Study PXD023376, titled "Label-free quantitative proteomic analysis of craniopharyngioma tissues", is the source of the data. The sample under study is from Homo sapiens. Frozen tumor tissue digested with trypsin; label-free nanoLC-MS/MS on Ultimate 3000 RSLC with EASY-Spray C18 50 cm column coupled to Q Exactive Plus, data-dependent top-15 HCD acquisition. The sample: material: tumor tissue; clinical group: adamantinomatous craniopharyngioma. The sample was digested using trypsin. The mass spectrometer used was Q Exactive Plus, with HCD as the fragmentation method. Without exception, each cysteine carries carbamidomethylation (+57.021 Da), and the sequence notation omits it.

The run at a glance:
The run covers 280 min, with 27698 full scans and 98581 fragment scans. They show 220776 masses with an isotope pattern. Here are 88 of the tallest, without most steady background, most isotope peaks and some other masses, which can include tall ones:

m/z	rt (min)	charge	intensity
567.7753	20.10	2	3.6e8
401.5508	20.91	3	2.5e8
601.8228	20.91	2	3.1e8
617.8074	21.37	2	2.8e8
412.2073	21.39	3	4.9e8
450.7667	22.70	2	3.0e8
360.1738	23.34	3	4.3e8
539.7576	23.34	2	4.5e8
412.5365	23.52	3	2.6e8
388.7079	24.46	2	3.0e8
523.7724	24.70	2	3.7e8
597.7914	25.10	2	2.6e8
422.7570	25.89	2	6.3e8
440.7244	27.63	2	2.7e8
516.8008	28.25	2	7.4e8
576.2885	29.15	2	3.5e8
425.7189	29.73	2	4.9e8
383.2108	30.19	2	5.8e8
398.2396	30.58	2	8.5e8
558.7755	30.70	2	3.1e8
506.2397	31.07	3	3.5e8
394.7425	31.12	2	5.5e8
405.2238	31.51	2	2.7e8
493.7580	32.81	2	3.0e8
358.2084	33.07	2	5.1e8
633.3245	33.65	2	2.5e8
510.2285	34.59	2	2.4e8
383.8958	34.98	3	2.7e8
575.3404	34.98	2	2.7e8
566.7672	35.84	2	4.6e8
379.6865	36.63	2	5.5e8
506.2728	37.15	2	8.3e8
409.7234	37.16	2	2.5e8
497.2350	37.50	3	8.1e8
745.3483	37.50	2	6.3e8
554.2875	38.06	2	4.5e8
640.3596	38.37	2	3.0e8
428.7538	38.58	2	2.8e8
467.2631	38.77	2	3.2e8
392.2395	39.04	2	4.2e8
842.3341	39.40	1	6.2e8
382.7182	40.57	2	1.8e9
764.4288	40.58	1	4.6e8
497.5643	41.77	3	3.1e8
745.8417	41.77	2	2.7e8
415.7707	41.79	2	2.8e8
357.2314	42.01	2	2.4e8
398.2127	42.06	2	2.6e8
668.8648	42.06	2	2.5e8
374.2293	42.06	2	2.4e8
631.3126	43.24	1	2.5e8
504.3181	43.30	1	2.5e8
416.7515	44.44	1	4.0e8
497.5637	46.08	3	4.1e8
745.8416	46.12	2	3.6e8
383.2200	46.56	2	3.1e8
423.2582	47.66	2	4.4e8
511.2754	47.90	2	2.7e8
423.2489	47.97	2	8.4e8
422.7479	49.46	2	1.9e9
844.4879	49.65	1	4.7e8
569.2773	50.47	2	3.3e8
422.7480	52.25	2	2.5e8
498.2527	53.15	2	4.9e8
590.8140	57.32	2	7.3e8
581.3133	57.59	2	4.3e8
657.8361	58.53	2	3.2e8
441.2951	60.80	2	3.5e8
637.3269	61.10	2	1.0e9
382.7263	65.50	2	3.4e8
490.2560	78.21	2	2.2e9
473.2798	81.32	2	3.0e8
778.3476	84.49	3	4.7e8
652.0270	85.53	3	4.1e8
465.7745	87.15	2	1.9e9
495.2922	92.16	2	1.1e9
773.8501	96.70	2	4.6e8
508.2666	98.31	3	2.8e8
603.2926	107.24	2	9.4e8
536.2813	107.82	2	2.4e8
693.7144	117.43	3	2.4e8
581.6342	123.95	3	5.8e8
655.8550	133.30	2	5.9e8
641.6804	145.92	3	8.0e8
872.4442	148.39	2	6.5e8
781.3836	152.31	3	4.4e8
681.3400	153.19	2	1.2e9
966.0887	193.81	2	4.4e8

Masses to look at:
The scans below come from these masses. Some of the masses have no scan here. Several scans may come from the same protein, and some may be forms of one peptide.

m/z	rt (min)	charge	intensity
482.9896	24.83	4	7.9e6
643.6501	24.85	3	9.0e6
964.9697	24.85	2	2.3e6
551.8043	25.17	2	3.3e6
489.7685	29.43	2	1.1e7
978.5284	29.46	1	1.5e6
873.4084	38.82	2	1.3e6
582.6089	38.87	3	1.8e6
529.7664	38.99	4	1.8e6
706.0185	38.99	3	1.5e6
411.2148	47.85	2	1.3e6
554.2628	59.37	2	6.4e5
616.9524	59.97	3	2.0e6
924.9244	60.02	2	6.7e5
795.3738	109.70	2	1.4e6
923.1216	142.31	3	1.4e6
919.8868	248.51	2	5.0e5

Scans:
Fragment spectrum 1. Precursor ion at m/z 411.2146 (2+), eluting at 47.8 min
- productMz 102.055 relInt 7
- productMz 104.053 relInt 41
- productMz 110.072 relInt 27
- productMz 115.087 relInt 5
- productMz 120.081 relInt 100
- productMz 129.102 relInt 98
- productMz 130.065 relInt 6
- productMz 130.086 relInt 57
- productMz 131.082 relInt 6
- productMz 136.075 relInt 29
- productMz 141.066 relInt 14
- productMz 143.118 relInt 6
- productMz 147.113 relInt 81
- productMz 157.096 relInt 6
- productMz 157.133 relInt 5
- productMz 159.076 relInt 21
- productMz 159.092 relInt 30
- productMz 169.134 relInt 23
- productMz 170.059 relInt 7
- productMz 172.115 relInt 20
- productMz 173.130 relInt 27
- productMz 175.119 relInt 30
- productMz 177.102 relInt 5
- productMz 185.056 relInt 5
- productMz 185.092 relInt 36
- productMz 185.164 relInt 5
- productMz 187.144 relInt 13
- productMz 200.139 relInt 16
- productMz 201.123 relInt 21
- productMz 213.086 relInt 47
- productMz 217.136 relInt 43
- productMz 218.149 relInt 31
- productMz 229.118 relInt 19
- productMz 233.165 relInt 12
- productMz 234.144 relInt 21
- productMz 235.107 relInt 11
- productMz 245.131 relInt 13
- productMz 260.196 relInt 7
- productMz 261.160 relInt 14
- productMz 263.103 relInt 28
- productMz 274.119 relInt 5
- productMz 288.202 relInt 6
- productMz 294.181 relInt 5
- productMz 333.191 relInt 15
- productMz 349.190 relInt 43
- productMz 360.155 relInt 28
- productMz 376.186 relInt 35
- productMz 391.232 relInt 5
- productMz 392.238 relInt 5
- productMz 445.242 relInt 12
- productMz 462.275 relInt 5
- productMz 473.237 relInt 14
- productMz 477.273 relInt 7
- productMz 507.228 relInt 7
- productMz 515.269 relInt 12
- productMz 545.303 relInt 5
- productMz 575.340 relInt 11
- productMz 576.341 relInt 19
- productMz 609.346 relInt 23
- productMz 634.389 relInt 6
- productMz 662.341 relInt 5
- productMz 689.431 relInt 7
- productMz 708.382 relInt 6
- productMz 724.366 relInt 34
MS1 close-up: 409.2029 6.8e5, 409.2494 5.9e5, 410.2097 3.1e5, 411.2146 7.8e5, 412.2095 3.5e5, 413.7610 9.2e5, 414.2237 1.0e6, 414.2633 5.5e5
What each peak is: 147.113 y1 +K; 218.149 y2 +A; 349.190 y3 +M; 462.275 y4 +I; 609.346 y5 +F; 724.366 y6 +D; 213.086 b2 +PD; 360.155 b3 +F; 473.237 b4 +I; 129.102 y1-H2O; 130.086 y1-NH3; 200.139 y2-H2O; 201.123 y2-NH3; 445.242 y4-NH3; 185.092 a2; 217.136 int IM-CO; 233.165 int FI-CO; 235.107 int DF-CO; 245.131 int IM; 261.160 int FI; 263.103 int DF; 376.186 int DFI; 507.228 int DFIM; 104.053 immonium M; 120.081 immonium F
Best hit: PDFIMAK (almost certain)
Protein: Eukaryotic translation initiation factor 3 subunit A (EIF3A, Q14152)

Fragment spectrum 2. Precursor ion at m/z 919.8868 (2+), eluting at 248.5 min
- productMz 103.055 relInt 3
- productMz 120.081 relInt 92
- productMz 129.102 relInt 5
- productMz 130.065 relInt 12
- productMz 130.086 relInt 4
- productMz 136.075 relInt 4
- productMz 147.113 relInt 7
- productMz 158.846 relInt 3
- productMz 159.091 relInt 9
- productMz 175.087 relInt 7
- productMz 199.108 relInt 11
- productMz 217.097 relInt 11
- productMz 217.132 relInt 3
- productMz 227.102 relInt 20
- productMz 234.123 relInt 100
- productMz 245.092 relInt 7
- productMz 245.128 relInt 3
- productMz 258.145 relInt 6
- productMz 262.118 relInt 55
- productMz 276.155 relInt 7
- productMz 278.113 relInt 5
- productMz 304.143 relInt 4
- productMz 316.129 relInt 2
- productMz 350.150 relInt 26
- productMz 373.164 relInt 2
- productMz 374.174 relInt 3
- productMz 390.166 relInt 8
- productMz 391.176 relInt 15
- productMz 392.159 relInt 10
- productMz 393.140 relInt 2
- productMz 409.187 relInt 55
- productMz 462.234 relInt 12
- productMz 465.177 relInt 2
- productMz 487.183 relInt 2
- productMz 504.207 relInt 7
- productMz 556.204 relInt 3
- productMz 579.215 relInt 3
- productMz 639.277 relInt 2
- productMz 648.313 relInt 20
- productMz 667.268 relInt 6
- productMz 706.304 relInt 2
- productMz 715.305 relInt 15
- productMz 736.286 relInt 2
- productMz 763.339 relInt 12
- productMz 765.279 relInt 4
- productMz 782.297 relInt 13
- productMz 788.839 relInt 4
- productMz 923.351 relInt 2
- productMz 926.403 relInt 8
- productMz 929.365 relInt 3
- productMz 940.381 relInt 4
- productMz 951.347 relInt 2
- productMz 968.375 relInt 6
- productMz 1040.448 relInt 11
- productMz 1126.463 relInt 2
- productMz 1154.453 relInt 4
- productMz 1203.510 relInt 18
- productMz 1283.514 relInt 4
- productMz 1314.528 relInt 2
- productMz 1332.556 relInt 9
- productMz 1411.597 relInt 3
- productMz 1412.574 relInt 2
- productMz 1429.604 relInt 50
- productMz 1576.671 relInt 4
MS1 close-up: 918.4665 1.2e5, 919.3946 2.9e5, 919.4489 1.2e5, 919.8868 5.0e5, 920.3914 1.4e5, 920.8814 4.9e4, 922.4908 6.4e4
What each peak is: none
Best hit: unassigned

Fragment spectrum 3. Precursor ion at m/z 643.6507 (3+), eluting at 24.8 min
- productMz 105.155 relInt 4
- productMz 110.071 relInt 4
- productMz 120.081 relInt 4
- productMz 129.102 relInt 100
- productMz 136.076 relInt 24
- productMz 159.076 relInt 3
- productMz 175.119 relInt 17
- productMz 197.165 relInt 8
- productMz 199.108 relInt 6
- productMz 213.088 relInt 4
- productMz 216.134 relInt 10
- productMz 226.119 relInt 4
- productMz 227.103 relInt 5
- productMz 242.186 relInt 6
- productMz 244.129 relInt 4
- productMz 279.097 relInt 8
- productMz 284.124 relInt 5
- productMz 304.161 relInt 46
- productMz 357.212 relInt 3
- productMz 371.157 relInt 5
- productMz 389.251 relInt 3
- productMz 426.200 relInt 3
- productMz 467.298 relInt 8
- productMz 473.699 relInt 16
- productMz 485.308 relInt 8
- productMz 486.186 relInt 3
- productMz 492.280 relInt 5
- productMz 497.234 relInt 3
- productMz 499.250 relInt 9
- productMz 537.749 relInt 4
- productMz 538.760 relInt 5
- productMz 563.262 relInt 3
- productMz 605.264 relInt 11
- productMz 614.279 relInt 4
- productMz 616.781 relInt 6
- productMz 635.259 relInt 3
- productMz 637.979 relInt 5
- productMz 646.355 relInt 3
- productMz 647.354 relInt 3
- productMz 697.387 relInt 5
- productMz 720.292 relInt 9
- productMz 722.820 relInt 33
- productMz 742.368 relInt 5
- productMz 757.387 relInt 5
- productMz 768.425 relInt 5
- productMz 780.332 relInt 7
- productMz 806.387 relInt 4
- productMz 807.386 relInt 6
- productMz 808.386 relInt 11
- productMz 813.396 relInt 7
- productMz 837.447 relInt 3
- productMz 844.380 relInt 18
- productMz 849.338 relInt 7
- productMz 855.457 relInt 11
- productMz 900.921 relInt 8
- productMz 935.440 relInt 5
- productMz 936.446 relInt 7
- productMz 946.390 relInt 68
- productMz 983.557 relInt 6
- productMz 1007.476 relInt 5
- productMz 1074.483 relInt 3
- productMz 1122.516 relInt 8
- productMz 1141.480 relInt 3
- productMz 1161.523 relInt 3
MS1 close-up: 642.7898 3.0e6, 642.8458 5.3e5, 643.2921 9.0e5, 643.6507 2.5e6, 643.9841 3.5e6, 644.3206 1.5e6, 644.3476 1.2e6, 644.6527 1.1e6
What each peak is: 175.119 y1 +R; 304.161 y2 +E; 605.264 y4 +WD; 720.292 y5 +D; 849.338 y6 +E; 946.390 y7 +P; 473.699 y7^2; 1074.483 y8 +K; 537.749 y8^2; 1161.523 y9 +S; 616.781 y10^2 +A; 722.820 y12^2 +PD; 780.332 y13^2 +D; 844.380 y14^2 +K; 900.921 y15^2 +I; 242.186 b2 +KI; 485.308 b4 +KD; 697.387 b6 +PD; 768.425 b7 +A; 855.457 b8 +S; 983.557 b9 +K; 492.280 b9^2; 813.396 b14^2; 467.298 b4-H2O; 837.447 b8-H2O; 637.979 p-NH3^3; 159.076 int AS; 199.108 int PE-CO; 213.088 int DP; 216.134 int SK; 227.103 int PE; 244.129 int KD; 284.124 int PDA; 357.212 int IKD; 371.157 int PDAS; 499.250 int PDASK
Best hit: KIKDPDASKPEDWDER (almost certain)
Protein: Calreticulin (CALR, P27797)

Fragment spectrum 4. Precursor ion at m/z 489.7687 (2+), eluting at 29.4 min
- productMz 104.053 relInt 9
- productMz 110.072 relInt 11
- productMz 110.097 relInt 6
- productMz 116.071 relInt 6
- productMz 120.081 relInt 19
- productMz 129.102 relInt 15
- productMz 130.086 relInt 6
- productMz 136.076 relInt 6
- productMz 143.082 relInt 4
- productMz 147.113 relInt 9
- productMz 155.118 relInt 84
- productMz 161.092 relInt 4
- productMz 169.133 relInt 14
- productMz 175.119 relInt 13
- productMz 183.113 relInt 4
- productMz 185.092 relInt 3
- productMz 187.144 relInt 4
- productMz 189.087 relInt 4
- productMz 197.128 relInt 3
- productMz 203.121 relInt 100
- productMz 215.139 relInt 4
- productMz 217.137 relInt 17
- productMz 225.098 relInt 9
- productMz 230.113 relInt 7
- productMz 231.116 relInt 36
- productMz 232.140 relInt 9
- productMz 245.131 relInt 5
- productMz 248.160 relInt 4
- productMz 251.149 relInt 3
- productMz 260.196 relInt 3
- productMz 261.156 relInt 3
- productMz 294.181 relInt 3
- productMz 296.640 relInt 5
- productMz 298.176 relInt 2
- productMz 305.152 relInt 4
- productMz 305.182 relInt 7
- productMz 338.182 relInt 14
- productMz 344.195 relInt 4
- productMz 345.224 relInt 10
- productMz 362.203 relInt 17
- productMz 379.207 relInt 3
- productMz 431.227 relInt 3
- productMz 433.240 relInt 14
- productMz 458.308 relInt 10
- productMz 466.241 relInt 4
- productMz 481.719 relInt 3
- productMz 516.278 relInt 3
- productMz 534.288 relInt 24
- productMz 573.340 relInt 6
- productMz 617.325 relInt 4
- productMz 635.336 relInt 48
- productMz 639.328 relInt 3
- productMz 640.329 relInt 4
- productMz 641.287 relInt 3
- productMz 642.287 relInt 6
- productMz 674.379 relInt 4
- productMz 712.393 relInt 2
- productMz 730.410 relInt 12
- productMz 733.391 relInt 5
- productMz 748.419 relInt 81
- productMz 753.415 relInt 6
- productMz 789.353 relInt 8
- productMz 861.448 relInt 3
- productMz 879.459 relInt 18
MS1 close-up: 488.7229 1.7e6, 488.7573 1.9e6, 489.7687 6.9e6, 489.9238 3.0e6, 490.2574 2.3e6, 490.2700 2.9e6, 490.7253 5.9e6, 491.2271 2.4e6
What each peak is: 147.113 y1 +K; 248.160 y2 +T; 305.182 y3 +G; 362.203 y4 +G; 433.240 y5 +A; 534.288 y6 +T; 635.336 y7 +T; 748.419 y8 +L; 879.459 y9 +M; 231.116 b2 +VM; 129.102 y1-H2O; 130.086 y1-NH3; 344.195 y4-H2O; 516.278 y6-H2O; 730.410 y8-H2O; 861.448 y9-H2O; 431.227 y9-H2O^2; 203.121 a2; 187.144 int LT-CO; 197.128 int LT-H2O; 215.139 int LT; 217.137 int ML-CO; 230.113 int TAG; 245.131 int ML; 104.053 immonium M
Best hit: VMLTTAGGTK (almost certain)
Protein: Unconventional myosin-VI (MYO6, Q9UM54)

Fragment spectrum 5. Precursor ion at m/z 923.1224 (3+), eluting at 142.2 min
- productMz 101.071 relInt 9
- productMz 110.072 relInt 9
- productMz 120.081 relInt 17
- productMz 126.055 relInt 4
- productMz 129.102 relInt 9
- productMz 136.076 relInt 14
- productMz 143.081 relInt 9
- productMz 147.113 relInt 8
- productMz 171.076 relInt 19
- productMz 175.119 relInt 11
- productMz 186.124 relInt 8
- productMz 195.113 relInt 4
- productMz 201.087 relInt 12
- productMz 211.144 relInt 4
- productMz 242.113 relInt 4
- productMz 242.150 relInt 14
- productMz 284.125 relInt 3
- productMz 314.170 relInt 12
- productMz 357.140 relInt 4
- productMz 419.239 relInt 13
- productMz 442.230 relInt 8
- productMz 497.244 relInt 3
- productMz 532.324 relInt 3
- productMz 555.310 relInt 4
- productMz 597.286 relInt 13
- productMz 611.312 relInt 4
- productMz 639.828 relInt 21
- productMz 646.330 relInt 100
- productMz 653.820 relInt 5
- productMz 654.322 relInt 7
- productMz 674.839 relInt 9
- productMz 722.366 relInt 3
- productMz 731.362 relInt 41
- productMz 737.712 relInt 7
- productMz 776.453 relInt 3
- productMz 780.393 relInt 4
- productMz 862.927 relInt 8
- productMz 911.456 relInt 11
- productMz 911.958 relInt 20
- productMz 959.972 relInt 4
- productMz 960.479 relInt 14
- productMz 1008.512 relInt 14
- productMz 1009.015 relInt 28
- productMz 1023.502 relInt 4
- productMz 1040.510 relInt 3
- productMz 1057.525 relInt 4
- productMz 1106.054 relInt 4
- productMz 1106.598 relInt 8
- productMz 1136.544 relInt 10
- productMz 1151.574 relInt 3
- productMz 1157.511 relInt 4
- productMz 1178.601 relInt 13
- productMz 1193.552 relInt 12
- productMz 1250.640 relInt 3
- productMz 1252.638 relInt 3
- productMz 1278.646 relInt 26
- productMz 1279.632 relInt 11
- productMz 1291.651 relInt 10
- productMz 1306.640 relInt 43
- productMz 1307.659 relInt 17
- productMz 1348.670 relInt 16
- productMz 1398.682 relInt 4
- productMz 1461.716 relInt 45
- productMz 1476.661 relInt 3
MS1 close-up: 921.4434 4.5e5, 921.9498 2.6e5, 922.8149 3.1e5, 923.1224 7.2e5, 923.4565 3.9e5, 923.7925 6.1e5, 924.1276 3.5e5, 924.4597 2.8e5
What each peak is: 175.119 y1 +R; 419.239 y3 +PF; 532.324 y4 +L; 776.453 y6 +LM; 1178.601 y10; 1291.651 y11 +P(+15.99); 646.330 y11^2; 1348.670 y12 +G; 674.839 y12^2; 1461.716 y13 +P(+15.99); 731.362 y13^2; 171.076 b2 +GP(+15.99); 284.125 b3 +P(+15.99); 497.244 b5 +GR; 780.393 b8 +P(+15.99)GL; 1136.544 b12; 1193.552 b13 +G; 597.286 b13^2; 1306.640 b14 +L; 653.820 b14^2; 722.366 y13-H2O^2; 143.081 a2; 1278.646 a14; 211.144 int LP; 242.113 int P(+15.99)GA; 357.140 int P(+15.99)GAD; 120.081 immonium F
Best hit: GP(+15.99)P(+15.99)GRP(+15.99)GLP(+15.99)GADGLP(+15.99)GP(+15.99)P(+15.99)GTMLMLPFR (about even); alternatively GP(+15.99)P(+15.99)GRP(+15.99)GLP(+15.99)GADGLP(+15.99)GP(+15.99)PGTM(+15.99)LMLPFR (less likely); alternatively GP(+15.99)P(+15.99)GRP(+15.99)GLP(+15.99)GADGLP(+15.99)GPP(+15.99)GTM(+15.99)LMLPFR (less likely)
The doubt is over which residue is modified.
Protein: Collagen alpha-1(V) chain (COL5A1, P20908) (or a close relative), if the peptide is right

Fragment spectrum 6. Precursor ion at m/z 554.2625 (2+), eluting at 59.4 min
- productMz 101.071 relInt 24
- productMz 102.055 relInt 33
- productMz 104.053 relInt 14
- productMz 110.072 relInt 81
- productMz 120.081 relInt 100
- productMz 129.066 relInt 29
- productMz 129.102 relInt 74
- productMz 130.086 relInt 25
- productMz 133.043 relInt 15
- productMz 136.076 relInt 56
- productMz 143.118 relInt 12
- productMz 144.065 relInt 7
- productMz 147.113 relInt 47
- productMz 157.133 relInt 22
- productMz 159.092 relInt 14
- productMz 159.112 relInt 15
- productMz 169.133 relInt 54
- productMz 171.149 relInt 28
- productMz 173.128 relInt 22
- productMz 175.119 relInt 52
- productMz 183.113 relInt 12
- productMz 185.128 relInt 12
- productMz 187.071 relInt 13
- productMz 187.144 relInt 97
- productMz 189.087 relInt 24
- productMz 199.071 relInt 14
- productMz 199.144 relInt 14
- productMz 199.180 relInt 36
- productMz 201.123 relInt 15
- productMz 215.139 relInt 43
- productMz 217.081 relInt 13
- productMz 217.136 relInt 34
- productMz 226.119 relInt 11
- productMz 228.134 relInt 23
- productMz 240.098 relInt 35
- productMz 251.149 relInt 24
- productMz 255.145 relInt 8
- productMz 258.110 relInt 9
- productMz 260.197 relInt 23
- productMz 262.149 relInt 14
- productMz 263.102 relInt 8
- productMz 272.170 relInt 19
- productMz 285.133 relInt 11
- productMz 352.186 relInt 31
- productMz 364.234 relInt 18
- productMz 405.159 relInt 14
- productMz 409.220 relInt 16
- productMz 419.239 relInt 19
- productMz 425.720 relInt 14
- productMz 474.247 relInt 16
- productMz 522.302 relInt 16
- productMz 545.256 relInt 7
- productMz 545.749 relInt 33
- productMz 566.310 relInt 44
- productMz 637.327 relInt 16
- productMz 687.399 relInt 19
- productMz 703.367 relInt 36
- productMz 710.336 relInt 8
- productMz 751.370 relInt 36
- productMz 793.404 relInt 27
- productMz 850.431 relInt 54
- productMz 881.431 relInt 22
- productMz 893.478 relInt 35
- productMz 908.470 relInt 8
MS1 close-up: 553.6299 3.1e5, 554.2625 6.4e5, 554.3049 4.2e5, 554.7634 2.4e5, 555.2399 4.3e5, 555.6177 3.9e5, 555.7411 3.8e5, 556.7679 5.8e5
What each peak is: 175.119 y1 +R; 272.170 y2 +P; 419.239 y3 +F; 566.310 y4 +F; 703.367 y5 +H; 352.186 y5^2; 850.431 y6 +F; 425.720 y6^2; 474.247 y7^2 +P; 405.159 b3 +CPF; 255.145 y2-NH3; 133.043 a1; 545.256 p-H2O^2; 545.749 p-NH3^2; 110.072 immonium H; 120.081 immonium F
Best hit: CPFHFFPR (almost certain)
Protein: Odontogenesis associated phosphoprotein (ODAPH, Q17RF5)
Further peaks fit a co-eluting peptide: EQVNDLFSR/2 at m/z 554.27, with 258.110 b2; 262.149 y2; 409.220 y3; 522.302 y4; 637.327 y5; 751.370 y6

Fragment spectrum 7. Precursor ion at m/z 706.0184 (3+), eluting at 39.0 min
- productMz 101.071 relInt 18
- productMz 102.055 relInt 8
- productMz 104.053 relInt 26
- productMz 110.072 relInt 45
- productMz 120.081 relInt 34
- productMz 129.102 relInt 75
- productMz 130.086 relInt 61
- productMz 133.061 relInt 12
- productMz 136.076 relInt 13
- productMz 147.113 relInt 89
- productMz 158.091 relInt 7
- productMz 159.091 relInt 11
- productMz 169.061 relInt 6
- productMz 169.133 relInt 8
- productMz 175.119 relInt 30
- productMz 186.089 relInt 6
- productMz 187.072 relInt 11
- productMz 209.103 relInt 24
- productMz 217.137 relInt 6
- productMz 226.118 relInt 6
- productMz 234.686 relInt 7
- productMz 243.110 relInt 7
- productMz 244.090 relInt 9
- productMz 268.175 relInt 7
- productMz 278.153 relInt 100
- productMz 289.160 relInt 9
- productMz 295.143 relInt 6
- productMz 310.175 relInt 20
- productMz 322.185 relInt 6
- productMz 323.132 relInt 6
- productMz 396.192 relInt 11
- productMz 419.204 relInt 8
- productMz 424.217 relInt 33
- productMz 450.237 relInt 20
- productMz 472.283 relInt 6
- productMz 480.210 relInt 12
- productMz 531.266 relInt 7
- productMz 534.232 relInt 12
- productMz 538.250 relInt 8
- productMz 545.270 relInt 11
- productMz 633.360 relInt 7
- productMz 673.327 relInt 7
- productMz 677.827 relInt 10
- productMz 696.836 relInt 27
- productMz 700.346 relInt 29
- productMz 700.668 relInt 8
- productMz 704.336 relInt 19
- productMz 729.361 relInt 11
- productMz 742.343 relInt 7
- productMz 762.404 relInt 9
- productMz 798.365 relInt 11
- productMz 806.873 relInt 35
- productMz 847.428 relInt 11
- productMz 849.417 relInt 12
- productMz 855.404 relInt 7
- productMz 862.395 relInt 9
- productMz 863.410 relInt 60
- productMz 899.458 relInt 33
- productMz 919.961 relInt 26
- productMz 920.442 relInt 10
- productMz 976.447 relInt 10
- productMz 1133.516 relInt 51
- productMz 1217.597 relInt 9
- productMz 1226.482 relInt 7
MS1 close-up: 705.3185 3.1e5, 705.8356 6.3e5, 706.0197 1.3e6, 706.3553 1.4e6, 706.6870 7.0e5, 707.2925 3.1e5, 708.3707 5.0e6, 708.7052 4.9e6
What each peak is: 147.113 y1 +K; 278.153 y2 +M; 633.360 y5 +ELL; 762.404 y6 +E; 899.458 y7 +H; 450.237 y7^2; 862.395 b7; 976.447 b8 +N; 545.270 b9^2 +L; 1217.597 b10 +Q; 677.827 b11^2 +H; 742.343 b12^2 +E; 806.873 b13^2 +E; 863.410 b14^2 +L; 919.961 b15^2 +L; 129.102 y1-H2O; 130.086 y1-NH3; 268.175 b2-NH3; 729.361 b6-H2O; 480.210 b8-NH3^2; 798.365 b13-NH3^2; 700.346 p-NH3^3; 101.071 immonium Q; 102.055 immonium E; 104.053 immonium M; 110.072 immonium H; 136.076 immonium Y
Best hit: KRPYDSDNLQHEELLMK (almost certain)
Protein: ELMO domain-containing protein 2 (ELMOD2, Q8IZ81)

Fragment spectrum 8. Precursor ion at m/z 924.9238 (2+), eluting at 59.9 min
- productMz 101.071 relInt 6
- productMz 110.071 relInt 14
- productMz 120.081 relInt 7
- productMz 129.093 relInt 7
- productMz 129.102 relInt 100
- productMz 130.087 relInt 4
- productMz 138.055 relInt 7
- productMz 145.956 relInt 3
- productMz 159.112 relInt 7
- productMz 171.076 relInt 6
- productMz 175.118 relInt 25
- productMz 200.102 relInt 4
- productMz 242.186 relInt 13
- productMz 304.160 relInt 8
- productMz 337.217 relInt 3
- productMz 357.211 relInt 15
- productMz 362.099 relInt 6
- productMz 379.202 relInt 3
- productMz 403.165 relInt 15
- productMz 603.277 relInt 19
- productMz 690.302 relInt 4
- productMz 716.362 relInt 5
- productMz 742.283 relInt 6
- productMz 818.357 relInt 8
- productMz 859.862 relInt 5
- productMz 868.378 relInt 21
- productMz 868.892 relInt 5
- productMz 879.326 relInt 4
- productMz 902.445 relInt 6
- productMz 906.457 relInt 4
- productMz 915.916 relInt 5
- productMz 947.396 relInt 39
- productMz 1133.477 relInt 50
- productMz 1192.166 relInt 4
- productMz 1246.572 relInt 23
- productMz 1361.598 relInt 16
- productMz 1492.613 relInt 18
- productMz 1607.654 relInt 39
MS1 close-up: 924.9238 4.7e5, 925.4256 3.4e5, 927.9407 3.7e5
What each peak is: 175.118 y1 +R; 304.160 y2 +E; 690.302 y5 +QEE; 818.357 y6 +Q; 947.396 y7 +E; 1133.477 y8 +W; 1246.572 y9 +L; 1361.598 y10 +D; 1492.613 y11 +M; 1607.654 y12 +D; 868.378 y13^2 +K; 242.186 b2 +IK; 357.211 b3 +D; 603.277 b5 +MD; 716.362 b6 +L; 902.445 b7 +W; 859.862 y13-NH3^2; 915.916 p-H2O^2; 362.099 int DMD; 101.071 immonium Q
Best hit: IKDMDLWEQQEEER (almost certain)
Protein: Eukaryotic translation initiation factor 3 subunit A (EIF3A, Q14152)

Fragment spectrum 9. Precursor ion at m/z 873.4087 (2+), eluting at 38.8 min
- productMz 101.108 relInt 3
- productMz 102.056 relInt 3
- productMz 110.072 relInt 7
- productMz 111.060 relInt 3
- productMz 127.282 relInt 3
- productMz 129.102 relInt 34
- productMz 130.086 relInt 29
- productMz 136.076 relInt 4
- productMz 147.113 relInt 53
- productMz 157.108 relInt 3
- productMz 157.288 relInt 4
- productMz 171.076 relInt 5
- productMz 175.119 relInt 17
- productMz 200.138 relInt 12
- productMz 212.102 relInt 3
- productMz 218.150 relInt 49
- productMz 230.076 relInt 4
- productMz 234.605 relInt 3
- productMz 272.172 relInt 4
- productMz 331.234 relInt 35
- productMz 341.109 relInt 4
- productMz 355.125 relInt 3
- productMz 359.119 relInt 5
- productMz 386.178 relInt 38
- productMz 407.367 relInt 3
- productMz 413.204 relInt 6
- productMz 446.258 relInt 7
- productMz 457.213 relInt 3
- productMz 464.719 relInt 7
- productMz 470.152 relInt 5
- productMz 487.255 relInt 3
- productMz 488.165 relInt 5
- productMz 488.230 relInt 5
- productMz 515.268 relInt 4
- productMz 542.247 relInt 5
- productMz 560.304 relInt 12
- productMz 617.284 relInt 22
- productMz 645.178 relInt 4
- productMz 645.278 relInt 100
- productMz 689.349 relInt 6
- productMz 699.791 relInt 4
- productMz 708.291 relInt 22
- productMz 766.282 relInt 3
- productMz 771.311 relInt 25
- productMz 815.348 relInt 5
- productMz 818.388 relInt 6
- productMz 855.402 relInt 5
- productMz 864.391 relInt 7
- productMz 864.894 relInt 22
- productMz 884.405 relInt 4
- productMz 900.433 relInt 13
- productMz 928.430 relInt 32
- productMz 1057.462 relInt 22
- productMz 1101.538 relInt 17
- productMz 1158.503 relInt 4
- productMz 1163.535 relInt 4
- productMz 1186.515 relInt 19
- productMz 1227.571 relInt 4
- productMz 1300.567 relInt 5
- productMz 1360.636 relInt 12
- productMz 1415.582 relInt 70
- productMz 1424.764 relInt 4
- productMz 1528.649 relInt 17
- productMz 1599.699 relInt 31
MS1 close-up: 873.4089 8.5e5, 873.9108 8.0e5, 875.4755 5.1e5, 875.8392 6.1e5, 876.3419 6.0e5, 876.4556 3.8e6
What each peak is: 147.113 y1 +K; 218.150 y2 +A; 331.234 y3 +L; 446.258 y4 +D; 560.304 y5 +N; 689.349 y6 +E; 818.388 y7 +E; 1101.538 y10 +P(+15.99)GI; 1360.636 y13 +AGM; 386.178 b4; 457.213 b5 +A; 645.278 b7 +GM; 815.348 b9 +P(+15.99)G; 928.430 b10 +I; 464.719 b10^2; 1057.462 b11 +E; 1186.515 b12 +E; 1300.567 b13 +N; 1415.582 b14 +D; 708.291 b14^2; 1528.649 b15 +L; 1599.699 b16 +A; 129.102 y1-H2O; 130.086 y1-NH3; 200.138 y2-H2O; 699.791 b14-NH3^2; 617.284 a7; 900.433 a10; 864.894 p-NH3^2; 171.076 int P(+15.99)G; 230.076 int ND; 341.109 int END-H2O; 359.119 int END; 413.204 int P(+15.99)GIE; 488.165 int EEND; 542.247 int P(+15.99)GIEE; 101.108 immonium K; 102.056 immonium E
Best hit: RGGDAGMP(+15.99)GIEENDLAK (almost certain)
Protein: Protein GOLM2 (GOLM2, Q6P4E1)

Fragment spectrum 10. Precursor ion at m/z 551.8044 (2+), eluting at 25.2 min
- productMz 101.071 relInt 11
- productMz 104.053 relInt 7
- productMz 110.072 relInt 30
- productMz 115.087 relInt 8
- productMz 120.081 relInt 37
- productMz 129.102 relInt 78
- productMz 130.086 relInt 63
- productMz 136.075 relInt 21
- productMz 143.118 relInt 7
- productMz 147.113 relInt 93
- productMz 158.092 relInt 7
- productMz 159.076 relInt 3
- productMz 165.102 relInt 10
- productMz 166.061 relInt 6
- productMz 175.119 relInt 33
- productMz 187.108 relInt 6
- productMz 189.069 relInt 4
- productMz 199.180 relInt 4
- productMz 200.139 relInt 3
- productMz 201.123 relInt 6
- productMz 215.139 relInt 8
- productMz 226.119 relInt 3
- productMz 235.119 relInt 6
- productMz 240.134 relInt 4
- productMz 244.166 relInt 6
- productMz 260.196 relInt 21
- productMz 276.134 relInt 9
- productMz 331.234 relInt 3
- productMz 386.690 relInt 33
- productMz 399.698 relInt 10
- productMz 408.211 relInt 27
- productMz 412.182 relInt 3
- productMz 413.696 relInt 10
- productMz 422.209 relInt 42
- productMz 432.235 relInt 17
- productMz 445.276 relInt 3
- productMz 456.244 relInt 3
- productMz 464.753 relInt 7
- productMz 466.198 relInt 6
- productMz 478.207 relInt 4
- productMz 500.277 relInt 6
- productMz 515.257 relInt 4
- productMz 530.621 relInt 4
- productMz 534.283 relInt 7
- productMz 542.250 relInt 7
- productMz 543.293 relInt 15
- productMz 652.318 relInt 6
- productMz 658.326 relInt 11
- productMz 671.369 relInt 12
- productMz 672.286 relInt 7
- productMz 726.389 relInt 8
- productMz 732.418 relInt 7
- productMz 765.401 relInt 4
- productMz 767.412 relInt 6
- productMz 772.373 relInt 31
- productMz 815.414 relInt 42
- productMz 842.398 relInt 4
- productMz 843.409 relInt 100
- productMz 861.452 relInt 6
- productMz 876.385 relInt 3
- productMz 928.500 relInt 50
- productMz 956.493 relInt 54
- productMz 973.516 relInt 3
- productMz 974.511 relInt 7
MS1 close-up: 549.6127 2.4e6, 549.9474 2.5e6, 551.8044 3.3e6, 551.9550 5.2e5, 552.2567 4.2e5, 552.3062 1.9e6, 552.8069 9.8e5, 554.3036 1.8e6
What each peak is: 147.113 y1 +K; 260.196 y2 +L; 331.234 y3 +A; 445.276 y4 +N; 671.369 y6 +PE; 276.134 b2 +FQ; 432.235 b3 +R; 658.326 b5 +PE; 772.373 b6 +N; 386.690 b6^2; 843.409 b7 +A; 422.209 b7^2; 956.493 b8 +L; 129.102 y1-H2O; 130.086 y1-NH3; 413.696 b7-NH3^2; 815.414 a7; 928.500 a8; 543.293 p-NH3^2; 412.182 int PENA; 101.071 immonium Q; 120.081 immonium F
Best hit: FQRPENALK (almost certain)
Protein: Eukaryotic translation initiation factor 3 subunit A (EIF3A, Q14152)

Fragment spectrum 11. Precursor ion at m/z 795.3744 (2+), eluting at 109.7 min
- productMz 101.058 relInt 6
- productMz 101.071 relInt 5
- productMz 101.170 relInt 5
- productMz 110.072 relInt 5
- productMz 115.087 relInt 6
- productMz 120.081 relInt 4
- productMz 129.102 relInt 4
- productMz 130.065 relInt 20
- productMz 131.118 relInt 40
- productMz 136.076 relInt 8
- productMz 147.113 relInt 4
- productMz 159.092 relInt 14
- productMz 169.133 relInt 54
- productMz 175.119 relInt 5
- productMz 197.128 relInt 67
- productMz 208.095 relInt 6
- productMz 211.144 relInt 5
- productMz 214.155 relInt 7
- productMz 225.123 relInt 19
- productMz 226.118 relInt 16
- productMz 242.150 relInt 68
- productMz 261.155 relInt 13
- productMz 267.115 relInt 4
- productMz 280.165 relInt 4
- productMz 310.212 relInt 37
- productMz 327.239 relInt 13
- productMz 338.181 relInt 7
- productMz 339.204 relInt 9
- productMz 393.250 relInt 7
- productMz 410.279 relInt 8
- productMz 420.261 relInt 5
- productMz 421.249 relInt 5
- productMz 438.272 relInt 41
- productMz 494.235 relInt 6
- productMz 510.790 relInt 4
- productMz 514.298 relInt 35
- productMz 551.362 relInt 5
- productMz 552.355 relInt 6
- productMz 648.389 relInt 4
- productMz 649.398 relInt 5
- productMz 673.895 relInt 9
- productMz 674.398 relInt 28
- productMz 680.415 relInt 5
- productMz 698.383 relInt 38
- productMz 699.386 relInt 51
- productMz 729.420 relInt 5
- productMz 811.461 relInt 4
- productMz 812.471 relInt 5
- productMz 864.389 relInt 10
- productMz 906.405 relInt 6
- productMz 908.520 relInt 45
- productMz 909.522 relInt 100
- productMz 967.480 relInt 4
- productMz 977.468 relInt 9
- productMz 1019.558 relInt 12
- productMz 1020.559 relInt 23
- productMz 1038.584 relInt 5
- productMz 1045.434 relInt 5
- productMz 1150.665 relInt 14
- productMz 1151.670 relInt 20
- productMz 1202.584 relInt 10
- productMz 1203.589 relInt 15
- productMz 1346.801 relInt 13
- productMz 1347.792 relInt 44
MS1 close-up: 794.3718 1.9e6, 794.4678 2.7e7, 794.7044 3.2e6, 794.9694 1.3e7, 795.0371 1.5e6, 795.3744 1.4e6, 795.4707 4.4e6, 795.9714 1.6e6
What each peak is: 175.119 y1 +R; 338.181 y2 +Y; 864.389 y6; 977.468 y7 +L; 1202.584 y9 +PQ; 101.071 immonium Q; 120.081 immonium F; 136.076 immonium Y; 159.092 immonium W; 1203.589 y9+i
Best hit: NWSPQLSYFEYR (about even)
Protein: Laminin subunit gamma-2 (LAMC2, Q13753), if the peptide is right

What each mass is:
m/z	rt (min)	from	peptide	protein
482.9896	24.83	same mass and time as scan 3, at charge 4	KIKDPDASKPEDWDER	CALR
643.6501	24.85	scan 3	KIKDPDASKPEDWDER	CALR
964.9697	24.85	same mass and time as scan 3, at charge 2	KIKDPDASKPEDWDER	CALR
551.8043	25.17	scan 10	FQRPENALK	EIF3A
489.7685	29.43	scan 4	VMLTTAGGTK	MYO6
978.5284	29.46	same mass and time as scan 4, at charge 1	VMLTTAGGTK	MYO6
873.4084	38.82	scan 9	RGGDAGMP(+15.99)GIEENDLAK	GOLM2
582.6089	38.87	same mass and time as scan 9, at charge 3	RGGDAGMP(+15.99)GIEENDLAK	GOLM2
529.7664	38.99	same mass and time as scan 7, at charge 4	KRPYDSDNLQHEELLMK	ELMOD2
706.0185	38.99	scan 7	KRPYDSDNLQHEELLMK	ELMOD2
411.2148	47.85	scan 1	PDFIMAK	EIF3A
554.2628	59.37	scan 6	CPFHFFPR	ODAPH
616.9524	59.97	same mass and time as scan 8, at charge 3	IKDMDLWEQQEEER	EIF3A
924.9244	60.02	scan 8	IKDMDLWEQQEEER	EIF3A
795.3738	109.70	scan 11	NWSPQLSYFEYR (only a guess)	LAMC2, if the peptide is right
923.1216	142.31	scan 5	GP(+15.99)P(+15.99)GRP(+15.99)GLP(+15.99)GADGLP(+15.99)GP(+15.99)P(+15.99)GTMLMLPFR (only a guess)	COL5A1 (or a close relative), if the peptide is right
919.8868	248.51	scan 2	no label	-

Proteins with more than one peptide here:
- Scans 1, 8 and 10: 3 peptides of Eukaryotic translation initiation factor 3 subunit A (EIF3A, Q14152). These scans cover residues 5-13, 666-672 and 719-732 of its 1382 residues.